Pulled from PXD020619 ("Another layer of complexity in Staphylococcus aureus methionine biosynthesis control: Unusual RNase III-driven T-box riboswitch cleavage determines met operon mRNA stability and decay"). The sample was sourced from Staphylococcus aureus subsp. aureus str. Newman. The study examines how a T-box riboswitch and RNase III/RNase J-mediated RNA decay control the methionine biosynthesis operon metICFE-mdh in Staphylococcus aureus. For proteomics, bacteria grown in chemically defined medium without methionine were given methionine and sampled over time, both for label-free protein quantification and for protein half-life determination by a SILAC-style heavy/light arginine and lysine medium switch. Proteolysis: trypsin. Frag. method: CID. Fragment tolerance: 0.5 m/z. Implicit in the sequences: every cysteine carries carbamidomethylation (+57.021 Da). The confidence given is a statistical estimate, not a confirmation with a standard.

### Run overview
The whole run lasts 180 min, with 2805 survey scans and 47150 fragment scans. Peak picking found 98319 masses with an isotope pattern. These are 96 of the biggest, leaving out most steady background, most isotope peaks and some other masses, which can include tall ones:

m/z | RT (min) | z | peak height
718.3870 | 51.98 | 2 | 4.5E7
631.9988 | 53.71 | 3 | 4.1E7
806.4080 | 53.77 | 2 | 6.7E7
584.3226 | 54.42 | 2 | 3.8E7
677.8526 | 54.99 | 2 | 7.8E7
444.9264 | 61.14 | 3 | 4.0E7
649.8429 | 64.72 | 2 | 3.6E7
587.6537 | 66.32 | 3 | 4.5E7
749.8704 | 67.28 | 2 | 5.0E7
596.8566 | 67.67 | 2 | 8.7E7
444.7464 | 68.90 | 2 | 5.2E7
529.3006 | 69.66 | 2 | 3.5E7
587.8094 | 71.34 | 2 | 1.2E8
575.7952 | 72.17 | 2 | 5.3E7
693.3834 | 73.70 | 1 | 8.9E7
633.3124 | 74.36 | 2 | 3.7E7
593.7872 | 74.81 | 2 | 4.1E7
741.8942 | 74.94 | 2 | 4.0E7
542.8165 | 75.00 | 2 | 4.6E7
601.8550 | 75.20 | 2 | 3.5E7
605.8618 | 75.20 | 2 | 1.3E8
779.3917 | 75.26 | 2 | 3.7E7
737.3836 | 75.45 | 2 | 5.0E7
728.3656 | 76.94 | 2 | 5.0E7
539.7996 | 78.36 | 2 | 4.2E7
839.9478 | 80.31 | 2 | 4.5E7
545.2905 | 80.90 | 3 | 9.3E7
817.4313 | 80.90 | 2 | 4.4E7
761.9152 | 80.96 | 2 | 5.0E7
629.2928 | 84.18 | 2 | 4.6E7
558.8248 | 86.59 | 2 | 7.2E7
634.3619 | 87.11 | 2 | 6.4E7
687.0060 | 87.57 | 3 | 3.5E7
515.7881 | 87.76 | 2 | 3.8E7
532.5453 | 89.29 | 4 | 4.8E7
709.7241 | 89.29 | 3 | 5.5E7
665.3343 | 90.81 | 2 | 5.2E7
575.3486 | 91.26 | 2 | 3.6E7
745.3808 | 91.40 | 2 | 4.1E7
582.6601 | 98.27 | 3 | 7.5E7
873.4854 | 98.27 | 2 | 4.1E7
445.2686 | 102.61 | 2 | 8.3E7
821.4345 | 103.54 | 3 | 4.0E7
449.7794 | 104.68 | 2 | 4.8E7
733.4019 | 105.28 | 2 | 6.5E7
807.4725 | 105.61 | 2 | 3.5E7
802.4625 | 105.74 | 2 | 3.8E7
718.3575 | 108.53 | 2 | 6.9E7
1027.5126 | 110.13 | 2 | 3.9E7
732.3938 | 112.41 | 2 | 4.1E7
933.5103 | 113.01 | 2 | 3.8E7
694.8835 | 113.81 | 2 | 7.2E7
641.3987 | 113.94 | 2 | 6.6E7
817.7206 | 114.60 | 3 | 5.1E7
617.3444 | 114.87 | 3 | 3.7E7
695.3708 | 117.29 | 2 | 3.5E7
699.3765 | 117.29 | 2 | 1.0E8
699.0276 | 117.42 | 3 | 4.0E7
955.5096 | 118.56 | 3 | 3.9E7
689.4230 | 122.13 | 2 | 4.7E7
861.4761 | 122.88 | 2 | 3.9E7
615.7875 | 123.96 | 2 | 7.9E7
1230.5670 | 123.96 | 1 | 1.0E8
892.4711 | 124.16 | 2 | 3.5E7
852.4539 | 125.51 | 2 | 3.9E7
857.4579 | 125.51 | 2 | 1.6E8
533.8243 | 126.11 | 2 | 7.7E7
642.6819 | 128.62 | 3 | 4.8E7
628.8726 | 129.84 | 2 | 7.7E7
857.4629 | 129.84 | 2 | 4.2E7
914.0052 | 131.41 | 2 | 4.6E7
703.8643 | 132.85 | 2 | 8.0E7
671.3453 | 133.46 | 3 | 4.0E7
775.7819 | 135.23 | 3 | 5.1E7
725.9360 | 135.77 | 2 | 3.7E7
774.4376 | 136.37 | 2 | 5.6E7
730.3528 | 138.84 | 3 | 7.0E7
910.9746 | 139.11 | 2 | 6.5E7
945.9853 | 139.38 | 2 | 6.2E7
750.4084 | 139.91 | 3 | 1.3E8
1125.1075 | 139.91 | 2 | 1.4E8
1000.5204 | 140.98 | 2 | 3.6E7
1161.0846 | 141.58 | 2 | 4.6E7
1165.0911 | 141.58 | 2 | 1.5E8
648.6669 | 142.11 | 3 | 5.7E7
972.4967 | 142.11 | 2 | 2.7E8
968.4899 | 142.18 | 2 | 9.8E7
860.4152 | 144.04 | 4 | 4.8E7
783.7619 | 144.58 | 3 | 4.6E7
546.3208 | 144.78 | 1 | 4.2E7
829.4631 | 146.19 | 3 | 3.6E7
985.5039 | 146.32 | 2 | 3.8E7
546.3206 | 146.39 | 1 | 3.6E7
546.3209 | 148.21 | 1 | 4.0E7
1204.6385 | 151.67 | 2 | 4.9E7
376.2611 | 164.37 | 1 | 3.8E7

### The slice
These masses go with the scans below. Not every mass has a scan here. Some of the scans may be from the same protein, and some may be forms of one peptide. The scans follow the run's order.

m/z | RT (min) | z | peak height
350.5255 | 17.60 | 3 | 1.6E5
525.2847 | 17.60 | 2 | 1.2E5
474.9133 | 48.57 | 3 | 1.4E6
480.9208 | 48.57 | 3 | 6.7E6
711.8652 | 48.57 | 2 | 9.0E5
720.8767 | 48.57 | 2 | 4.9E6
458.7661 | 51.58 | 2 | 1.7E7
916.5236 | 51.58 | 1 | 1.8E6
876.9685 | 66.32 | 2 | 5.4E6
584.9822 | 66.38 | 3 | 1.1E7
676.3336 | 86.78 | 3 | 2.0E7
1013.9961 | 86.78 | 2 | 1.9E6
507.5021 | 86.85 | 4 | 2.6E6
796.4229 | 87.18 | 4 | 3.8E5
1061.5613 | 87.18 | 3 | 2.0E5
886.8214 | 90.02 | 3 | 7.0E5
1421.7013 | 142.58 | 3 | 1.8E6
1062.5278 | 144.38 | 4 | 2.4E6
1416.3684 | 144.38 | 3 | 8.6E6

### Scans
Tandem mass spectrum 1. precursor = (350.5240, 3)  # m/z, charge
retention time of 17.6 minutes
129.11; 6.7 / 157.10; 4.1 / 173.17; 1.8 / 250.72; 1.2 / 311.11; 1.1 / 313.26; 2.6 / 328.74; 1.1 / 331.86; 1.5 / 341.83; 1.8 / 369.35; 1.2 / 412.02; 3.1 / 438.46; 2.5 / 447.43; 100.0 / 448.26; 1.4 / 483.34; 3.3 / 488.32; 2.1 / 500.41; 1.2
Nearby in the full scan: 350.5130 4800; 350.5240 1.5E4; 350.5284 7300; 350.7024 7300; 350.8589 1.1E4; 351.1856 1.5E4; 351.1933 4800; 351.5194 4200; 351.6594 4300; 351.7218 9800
Sequence: GVAR(+10.01)EDVQR(+10.01) (confidence 0.90)
Protein: Elongation factor Tu (tuf, A6QEK0)
Peak assignments: 313.26 is y2, 447.43 is y7++, 157.10 is b2, 438.46 is y7-H2O++, 129.11 is a2

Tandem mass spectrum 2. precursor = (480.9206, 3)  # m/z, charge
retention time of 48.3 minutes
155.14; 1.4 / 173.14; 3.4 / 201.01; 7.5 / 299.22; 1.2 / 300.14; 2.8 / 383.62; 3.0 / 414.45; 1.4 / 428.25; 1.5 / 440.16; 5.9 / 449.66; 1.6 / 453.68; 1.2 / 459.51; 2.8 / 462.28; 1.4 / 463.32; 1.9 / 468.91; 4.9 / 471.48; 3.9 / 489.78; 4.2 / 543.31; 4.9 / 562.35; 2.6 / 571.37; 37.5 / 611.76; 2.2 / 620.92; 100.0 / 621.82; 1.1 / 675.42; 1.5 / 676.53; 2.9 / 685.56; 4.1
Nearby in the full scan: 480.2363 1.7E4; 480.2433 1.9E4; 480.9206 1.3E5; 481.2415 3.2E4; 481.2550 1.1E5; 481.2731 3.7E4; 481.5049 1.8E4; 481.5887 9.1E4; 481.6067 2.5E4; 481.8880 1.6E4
Sequence: AEVYVLSK(+8.01)DEGGR(+10.01) (confidence 0.99)
Protein: Elongation factor Tu (tuf, A6QEK0)
Peak assignments: 299.22 is y3, 428.25 is y4, 543.31 is y5, 383.62 is y7++, 489.78 is y9++, 571.37 is y10++, 620.92 is y11++, 685.56 is y12++, 201.01 is b2, 300.14 is b3, 562.35 is b5, 675.42 is b6, 676.53 is y12-H2O++, 173.14 is a2

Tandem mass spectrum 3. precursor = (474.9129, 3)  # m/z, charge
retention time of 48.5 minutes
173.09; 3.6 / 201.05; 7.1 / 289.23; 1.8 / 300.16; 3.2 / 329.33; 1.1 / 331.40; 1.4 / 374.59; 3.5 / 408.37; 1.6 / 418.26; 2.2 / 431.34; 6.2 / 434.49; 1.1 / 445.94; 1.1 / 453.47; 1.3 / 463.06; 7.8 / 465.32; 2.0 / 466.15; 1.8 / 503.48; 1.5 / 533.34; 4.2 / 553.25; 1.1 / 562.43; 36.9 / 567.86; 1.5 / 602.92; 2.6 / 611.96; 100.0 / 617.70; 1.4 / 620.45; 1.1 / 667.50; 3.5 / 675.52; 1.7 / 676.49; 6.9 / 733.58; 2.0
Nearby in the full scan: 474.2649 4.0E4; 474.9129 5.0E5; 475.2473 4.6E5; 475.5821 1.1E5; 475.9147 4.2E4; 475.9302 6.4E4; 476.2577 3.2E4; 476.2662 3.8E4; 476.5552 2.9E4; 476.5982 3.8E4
Compared with scan 2, this peptide measures about 18.02 Da lighter. Shared peaks include that scan's b2 and b3. Shifted by that mass, divided by the ion's charge: scan 2's y7++ to 374.59, y11++ to 611.96, y12++ to 676.49.
Sequence: AEVYVLSKDEGGR (confidence 0.99)
Protein: Elongation factor Tu (tuf, A6QEK0)
Peak assignments: 418.26 is y4, 533.34 is y5, 374.59 is y7++, 431.34 is y8++, 611.96 is y11++, 676.49 is y12++, 201.05 is b2, 300.16 is b3, 602.92 is y11-H2O++, 667.50 is y12-H2O++, 173.09 is a2, 562.43 is b5 or y10++

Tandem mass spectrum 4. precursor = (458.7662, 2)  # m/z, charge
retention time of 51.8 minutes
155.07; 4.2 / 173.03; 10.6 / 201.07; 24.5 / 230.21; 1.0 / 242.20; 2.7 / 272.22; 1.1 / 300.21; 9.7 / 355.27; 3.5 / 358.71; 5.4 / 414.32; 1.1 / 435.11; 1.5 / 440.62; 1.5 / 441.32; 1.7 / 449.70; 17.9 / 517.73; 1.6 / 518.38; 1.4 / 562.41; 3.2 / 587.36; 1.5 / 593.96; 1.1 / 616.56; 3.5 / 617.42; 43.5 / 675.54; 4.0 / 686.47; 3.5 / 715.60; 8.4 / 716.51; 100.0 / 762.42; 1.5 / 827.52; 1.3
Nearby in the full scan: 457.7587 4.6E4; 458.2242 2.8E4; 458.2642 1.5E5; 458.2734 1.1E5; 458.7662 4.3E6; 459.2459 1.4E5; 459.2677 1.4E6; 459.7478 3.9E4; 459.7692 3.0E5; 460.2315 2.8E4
Against scan 3, this peptide measures about 506.20 Da lighter. The peaks in common include scan 3's b2 and b3. Moved by the same mass, divided by the ion's charge: that scan's y11++ to 358.71 (y6++ here).
Sequence: AEVYVLSK(+8.01) (confidence 0.99)
Protein: Elongation factor Tu (tuf, A6QEK0)
Peak assignments: 155.07 is y1, 242.20 is y2, 355.27 is y3, 617.42 is y5, 716.51 is y6, 358.71 is y6++, 201.07 is b2, 300.21 is b3, 562.41 is b5, 675.54 is b6, 762.42 is b7, 827.52 is y7-H2O, 173.03 is a2, 272.22 is a3, 449.70 is precursor-H2O++

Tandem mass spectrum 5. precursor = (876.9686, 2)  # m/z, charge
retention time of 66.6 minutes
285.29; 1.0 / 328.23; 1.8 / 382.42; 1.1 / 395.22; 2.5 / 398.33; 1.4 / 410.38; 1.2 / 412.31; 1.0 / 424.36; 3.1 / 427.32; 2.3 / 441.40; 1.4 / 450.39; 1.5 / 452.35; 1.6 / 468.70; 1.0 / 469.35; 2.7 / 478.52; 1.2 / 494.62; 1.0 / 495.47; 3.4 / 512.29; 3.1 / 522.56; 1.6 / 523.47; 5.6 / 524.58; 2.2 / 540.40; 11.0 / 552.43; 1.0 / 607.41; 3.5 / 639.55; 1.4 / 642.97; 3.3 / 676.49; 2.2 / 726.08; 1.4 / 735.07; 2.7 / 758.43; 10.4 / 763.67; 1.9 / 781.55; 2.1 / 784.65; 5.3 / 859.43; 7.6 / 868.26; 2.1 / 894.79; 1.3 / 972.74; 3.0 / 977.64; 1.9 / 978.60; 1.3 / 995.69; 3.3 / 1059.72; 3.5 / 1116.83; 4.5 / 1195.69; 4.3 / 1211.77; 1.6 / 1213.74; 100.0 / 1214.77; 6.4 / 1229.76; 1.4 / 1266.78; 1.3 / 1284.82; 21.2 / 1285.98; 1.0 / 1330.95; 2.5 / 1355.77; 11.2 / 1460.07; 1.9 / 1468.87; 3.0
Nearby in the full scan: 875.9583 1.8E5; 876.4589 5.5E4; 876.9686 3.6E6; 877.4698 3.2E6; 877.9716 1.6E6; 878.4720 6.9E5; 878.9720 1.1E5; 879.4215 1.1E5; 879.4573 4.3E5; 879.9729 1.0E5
Sequence: GQVLAAPGSITPHTEFK (confidence 0.99)
Protein: Elongation factor Tu (tuf, A6QEK0)
Peak assignments: 758.43 is y6, 859.43 is y7, 972.74 is y8, 1059.72 is y9, 1116.83 is y10, 1213.74 is y11, 607.41 is y11++, 1284.82 is y12, 642.97 is y12++, 1355.77 is y13, 1468.87 is y14, 735.07 is y14++, 784.65 is y15++, 469.35 is b5, 540.40 is b6, 781.55 is b9, 995.69 is b11, 1330.95 is b14, 1195.69 is y11-H2O, 523.47 is b6-NH3, 676.49 is b8-H2O, 512.29 is a6, 868.26 is precursor-H2O++, 524.58 is b6-NH3 13C, 1214.77 is y11 13C, 1285.98 is y12 13C

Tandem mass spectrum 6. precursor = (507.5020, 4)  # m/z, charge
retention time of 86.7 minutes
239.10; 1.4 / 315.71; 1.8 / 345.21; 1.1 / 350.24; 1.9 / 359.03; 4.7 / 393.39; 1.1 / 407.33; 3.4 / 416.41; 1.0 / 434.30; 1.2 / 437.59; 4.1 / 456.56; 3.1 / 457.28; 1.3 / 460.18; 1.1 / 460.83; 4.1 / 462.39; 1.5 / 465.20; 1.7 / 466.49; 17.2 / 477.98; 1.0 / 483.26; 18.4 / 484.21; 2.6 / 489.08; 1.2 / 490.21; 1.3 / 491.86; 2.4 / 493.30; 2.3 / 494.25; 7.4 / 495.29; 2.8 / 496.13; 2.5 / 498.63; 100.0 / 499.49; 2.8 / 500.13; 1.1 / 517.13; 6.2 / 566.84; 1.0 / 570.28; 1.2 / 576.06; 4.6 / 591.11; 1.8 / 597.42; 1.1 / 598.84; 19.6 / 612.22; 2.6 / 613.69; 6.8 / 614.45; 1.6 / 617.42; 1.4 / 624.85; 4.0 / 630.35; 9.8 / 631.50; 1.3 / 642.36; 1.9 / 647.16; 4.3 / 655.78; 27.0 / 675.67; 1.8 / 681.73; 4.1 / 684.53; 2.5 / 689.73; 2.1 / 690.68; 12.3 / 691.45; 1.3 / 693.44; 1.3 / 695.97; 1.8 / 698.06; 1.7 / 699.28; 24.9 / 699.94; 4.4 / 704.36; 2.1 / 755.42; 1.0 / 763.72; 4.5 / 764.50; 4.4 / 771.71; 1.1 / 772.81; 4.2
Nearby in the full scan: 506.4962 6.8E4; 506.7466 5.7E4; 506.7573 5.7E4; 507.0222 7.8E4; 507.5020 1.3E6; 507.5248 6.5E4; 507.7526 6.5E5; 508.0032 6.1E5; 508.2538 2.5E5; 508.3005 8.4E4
Sequence: HTPFFSNYR(+10.01)PQFYFR(+10.01) (confidence 0.99)
Protein: Elongation factor Tu (tuf, A6QEK0)
Peak assignments: 598.84 is y8++, 655.78 is y9++, 483.26 is b4, 630.35 is b5, 690.68 is y10-H2O++ or y10-NH3++, 699.28 is y10++ or b6-H2O, 484.21 is b4 13C, 631.50 is b5 13C

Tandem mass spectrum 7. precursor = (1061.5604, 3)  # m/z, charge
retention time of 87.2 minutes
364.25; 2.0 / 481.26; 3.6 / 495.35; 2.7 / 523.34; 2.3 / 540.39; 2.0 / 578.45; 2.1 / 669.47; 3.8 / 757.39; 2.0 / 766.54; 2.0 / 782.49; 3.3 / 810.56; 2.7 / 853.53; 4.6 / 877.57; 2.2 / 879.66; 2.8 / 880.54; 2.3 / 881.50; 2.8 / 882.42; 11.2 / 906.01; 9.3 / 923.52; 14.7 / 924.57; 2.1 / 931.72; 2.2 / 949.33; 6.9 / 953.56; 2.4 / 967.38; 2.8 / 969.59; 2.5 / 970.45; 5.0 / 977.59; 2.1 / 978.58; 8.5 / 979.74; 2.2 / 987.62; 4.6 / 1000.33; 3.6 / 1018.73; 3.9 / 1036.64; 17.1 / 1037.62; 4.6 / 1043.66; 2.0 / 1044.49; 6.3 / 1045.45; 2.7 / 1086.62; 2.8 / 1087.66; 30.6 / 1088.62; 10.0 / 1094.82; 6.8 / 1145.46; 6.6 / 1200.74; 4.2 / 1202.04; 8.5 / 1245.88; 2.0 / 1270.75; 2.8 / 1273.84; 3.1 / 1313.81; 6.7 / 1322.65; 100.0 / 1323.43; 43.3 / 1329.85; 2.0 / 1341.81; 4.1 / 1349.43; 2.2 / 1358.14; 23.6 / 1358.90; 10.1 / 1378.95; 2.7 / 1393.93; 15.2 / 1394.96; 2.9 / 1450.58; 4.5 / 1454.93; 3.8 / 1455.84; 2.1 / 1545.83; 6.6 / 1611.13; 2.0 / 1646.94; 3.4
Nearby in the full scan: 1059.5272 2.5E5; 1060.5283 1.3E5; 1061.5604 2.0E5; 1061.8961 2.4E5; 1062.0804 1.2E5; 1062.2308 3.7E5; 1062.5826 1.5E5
Relative to scan 5, the neutral mass is about 1429.74 Da heavier. Shared peaks include scan 5's b6. Moved by the same mass, divided by the ion's charge: scan 5's y11++ to 1322.65 (y24++ here), y12++ to 1358.14 (y25++ here).
Sequence: GQVLAAPGSITPHTEFK(+8.01)AEVYVLSK(+8.01)DEGGR(+10.01) (confidence 0.90)
Protein: Elongation factor Tu (tuf, A6QEK0)
Peak assignments: 766.54 is y7, 879.66 is y8, 978.58 is y9, 1202.04 is y21++, 1273.84 is y23++, 1322.65 is y24++, 1358.14 is y25++, 540.39 is b6, 523.34 is b6-NH3, 877.57 is b10-NH3, 923.52 is y26-H2O+++ or y26-NH3+++, 979.74 is y9 13C

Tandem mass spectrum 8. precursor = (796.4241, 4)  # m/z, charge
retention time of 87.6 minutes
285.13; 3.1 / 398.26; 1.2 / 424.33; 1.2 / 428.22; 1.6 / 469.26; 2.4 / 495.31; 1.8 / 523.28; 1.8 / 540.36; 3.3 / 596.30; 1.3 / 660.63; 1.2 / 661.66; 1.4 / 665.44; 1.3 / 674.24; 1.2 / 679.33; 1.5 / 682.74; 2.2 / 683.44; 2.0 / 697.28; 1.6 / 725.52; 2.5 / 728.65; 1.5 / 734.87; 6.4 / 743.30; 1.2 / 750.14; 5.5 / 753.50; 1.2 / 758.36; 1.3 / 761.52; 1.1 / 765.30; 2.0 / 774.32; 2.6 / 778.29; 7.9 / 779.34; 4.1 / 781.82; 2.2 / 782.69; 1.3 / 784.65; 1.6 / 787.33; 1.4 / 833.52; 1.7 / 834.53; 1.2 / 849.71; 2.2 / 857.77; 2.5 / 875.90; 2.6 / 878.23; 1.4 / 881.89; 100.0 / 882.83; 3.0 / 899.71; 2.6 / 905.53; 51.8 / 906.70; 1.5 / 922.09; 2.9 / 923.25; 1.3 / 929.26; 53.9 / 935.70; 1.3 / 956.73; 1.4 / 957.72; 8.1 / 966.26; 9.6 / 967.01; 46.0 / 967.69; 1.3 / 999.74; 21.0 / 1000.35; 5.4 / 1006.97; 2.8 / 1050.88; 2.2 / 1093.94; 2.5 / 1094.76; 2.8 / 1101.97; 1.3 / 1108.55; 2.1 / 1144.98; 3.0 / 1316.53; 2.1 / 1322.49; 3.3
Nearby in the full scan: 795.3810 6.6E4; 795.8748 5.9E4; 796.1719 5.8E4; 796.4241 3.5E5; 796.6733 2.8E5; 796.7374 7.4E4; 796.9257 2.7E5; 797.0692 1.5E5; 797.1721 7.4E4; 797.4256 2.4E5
Compared with scan 5, this peptide measures about 1429.74 Da heavier. Shared peaks include that scan's b5 and b6. Moved by the same mass, divided by the ion's charge: scan 5's y11++ to 1322.49 (y24++ here).
Sequence: GQVLAAPGSITPHTEFK(+8.01)AEVYVLSK(+8.01)DEGGR(+10.01) (confidence 0.90)
Protein: Elongation factor Tu (tuf, A6QEK0)
Peak assignments: 1144.98 is y20++, 849.71 is y23+++, 1322.49 is y24++, 881.89 is y24+++, 905.53 is y25+++, 929.26 is y26+++, 967.01 is y27+++, 999.74 is y28+++, 285.13 is b3, 469.26 is b5, 540.36 is b6

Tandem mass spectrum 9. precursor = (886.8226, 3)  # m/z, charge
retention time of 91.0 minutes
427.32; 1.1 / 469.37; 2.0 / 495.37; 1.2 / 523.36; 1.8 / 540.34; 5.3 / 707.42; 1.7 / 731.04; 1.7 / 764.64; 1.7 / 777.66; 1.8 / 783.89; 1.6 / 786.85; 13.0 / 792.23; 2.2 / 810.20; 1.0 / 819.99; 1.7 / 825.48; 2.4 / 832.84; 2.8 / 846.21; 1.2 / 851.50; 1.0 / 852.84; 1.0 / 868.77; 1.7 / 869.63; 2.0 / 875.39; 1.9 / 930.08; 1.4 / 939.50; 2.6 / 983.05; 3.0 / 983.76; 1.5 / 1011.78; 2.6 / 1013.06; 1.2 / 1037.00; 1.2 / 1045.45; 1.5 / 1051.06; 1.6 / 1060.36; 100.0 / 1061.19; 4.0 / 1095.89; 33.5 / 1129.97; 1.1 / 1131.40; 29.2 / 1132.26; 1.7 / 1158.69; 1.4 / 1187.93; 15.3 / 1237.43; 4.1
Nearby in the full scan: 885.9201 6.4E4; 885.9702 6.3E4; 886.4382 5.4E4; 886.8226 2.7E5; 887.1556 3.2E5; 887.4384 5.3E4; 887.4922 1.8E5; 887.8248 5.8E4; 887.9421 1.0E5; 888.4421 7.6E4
Compared with scan 7, this peptide measures about 524.21 Da lighter. The peaks in common include scan 7's b6. Moved by the same mass, divided by the ion's charge: that scan's y21++ to 939.50 (y16++ here), y23++ to 1011.78 (y18++ here), y24++ to 1060.36 (y19++ here), y25++ to 1095.89 (y20++ here).
Sequence: GQVLAAPGSITPHTEFK(+8.01)AEVYVLSK(+8.01) (confidence 0.90)
Protein: Elongation factor Tu (tuf, A6QEK0)
Peak assignments: 832.84 is y14++, 939.50 is y16++, 983.05 is y17++, 1011.78 is y18++, 1060.36 is y19++, 1095.89 is y20++, 1131.40 is y21++, 1187.93 is y22++, 792.23 is y22+++, 1237.43 is y23++, 825.48 is y23+++, 540.34 is b6

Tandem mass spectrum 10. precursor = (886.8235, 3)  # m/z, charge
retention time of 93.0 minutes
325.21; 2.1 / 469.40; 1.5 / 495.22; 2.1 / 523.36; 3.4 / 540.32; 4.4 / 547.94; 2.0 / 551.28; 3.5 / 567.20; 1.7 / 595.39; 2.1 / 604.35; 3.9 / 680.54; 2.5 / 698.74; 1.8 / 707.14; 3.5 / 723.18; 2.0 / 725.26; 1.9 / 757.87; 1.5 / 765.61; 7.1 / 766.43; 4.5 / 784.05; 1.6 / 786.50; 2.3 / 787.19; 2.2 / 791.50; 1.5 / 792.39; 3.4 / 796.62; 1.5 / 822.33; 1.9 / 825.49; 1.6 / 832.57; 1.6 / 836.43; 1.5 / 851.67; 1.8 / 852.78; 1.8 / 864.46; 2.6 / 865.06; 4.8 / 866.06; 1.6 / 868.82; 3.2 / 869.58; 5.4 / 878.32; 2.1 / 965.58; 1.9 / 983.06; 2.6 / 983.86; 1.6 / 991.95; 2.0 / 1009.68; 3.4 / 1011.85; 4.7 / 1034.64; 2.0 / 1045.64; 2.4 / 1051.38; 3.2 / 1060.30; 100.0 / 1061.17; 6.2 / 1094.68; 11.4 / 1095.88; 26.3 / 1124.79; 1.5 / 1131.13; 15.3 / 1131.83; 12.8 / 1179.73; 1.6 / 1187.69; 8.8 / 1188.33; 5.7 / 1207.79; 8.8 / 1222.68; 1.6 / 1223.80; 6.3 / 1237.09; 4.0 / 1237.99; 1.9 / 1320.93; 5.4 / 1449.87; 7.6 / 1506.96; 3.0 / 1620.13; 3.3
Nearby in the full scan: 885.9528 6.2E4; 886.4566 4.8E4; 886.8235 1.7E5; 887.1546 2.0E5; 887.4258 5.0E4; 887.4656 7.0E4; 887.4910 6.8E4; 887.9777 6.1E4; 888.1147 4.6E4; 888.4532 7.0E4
The same precursor as scan 9, but 2 min later. The peaks in common include that scan's y17++, y18++, y19++, y20++, y21++, y22++, y22+++ and y23++.
Sequence: GQVLAAPGSITPHTEFK(+8.01)AEVYVLSK(+8.01) (confidence 0.90)
Protein: Elongation factor Tu (tuf, A6QEK0)
Peak assignments: 983.06 is y17++, 1011.85 is y18++, 1060.30 is y19++, 1095.88 is y20++, 1131.13 is y21++, 1187.69 is y22++, 792.39 is y22+++, 1237.09 is y23++, 540.32 is b6, 1034.64 is y9-H2O

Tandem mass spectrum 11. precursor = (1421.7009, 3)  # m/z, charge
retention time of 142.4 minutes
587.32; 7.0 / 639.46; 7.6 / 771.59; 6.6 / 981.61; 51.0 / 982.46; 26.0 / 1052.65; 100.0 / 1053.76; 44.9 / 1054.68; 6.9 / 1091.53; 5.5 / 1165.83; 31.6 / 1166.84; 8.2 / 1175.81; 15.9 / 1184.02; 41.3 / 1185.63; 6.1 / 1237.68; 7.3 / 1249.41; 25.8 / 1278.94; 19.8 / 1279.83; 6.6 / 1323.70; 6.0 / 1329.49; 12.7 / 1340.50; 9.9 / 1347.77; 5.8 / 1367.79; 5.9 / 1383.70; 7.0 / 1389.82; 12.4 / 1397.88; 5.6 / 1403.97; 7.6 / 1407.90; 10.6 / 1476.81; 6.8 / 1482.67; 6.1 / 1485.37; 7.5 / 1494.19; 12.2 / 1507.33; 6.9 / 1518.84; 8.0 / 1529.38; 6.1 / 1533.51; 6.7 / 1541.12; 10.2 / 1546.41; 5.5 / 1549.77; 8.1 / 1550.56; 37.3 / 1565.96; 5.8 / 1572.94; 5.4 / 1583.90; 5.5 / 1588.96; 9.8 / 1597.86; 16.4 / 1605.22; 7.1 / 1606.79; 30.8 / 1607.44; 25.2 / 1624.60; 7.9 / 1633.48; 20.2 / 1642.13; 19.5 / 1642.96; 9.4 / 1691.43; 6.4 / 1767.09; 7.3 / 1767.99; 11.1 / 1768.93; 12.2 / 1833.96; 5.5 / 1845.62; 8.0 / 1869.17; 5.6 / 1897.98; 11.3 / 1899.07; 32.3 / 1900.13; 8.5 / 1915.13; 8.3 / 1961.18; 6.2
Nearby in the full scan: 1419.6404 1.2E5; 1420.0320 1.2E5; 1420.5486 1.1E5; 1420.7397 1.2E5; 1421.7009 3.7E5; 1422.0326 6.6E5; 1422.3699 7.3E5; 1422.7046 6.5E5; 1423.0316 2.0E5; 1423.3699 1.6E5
Sequence: TTDVTGVVHLPEGTEMVMPGDNVEM(+15.99)TVELIAPIAIEDGTR(+10.01) (confidence 0.60) or TTDVTGVVHLPEGTEMVM(+15.99)PGDNVEMTVELIAPIAIEDGTR(+10.01) (confidence 0.15) or TTDVTGVVHLPEGTEM(+15.99)VMPGDNVEMTVELIAPIAIEDGTR(+10.01) (confidence 0.10)
The peaks do not settle the modification site.
Protein: Elongation factor Tu (tuf, A6QEK0)
Peak assignments for the leading candidate: 587.32 is y5, 771.59 is y7, 981.61 is y9, 1052.65 is y10, 1165.83 is y11, 1278.94 is y12, 1184.02 is y22++, 1249.41 is y23++, 1767.09 is b17, 1897.98 is b18, 1549.77 is b29++, 1642.13 is b31++, 1961.18 is b37++, 1915.13 is y36-H2O++, 1518.84 is b15-H2O, 1389.82 is b14-H2O or y13-H2O, 1407.90 is y13 or b14, 982.46 is y9 13C, 1053.76 is y10 13C, 1166.84 is y11 13C, 1279.83 is y12 13C

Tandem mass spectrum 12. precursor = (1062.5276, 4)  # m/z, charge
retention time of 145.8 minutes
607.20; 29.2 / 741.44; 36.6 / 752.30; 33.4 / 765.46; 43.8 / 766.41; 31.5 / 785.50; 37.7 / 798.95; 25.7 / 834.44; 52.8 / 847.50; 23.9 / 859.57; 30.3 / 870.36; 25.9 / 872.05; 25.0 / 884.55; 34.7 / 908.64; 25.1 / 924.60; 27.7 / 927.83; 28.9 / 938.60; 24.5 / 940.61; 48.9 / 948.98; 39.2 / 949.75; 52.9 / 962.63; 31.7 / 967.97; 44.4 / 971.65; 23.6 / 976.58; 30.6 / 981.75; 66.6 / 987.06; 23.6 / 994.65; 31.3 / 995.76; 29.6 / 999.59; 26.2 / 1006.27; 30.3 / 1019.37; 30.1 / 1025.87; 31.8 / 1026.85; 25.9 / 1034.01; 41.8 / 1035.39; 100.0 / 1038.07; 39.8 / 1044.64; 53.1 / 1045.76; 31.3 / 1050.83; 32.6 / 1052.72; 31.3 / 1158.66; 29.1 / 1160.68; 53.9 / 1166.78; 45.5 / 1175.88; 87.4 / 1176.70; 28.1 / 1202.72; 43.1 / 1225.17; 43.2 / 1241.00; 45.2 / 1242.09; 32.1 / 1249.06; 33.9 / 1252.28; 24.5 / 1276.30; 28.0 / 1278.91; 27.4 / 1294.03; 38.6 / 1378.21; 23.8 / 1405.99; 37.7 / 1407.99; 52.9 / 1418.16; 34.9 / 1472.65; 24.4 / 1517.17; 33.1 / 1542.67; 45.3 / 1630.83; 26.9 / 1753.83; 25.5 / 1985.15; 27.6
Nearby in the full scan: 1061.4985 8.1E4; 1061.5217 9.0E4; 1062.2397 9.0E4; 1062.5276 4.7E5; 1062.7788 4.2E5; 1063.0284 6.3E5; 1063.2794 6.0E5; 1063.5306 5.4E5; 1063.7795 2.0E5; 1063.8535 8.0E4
Sequence: TTDVTGVVHLPEGTEMVMPGDNVEMTVELIAPIAIEDGTR(+10.01) (confidence 0.90)
Protein: Elongation factor Tu (tuf, A6QEK0)
Peak assignments: 884.55 is y8, 981.75 is y9, 1052.72 is y10, 1278.91 is y12, 1407.99 is y13, 870.36 is y16++, 1175.88 is y22++, 1225.17 is y34+++, 949.75 is b18++

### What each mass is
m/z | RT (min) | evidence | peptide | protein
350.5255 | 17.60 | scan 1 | GVAR(+10.01)EDVQR(+10.01) | tuf
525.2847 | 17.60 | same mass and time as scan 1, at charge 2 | GVAR(+10.01)EDVQR(+10.01) | tuf
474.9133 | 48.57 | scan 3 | AEVYVLSKDEGGR | tuf
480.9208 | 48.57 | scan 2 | AEVYVLSK(+8.01)DEGGR(+10.01) | tuf
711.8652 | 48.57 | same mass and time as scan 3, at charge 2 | AEVYVLSKDEGGR | tuf
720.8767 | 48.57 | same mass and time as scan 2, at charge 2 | AEVYVLSK(+8.01)DEGGR(+10.01) | tuf
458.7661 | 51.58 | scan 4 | AEVYVLSK(+8.01) | tuf
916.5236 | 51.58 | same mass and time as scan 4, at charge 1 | AEVYVLSK(+8.01) | tuf
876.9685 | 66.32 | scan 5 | GQVLAAPGSITPHTEFK | tuf
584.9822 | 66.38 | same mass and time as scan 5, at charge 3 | GQVLAAPGSITPHTEFK | tuf
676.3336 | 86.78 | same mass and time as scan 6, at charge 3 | HTPFFSNYR(+10.01)PQFYFR(+10.01) | tuf
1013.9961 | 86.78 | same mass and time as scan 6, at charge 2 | HTPFFSNYR(+10.01)PQFYFR(+10.01) | tuf
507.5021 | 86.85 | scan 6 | HTPFFSNYR(+10.01)PQFYFR(+10.01) | tuf
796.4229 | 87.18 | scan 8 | GQVLAAPGSITPHTEFK(+8.01)AEVYVLSK(+8.01)DEGGR(+10.01) | tuf
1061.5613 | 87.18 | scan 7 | GQVLAAPGSITPHTEFK(+8.01)AEVYVLSK(+8.01)DEGGR(+10.01) | tuf
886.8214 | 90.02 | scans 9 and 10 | GQVLAAPGSITPHTEFK(+8.01)AEVYVLSK(+8.01) | tuf
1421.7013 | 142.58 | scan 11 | TTDVTGVVHLPEGTEMVMPGDNVEM(+15.99)TVELIAPIAIEDGTR(+10.01) (site uncertain) | tuf
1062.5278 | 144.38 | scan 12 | TTDVTGVVHLPEGTEMVMPGDNVEMTVELIAPIAIEDGTR(+10.01) | tuf
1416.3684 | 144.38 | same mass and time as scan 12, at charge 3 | TTDVTGVVHLPEGTEMVMPGDNVEMTVELIAPIAIEDGTR(+10.01) | tuf

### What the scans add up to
- Scans 1, 2, 3, 4, 5, 6, 7, 8, 9, 10, 11 and 12: 8 peptides of Elongation factor Tu (tuf, A6QEK0). These scans cover residues 281-374 of its 394 residues.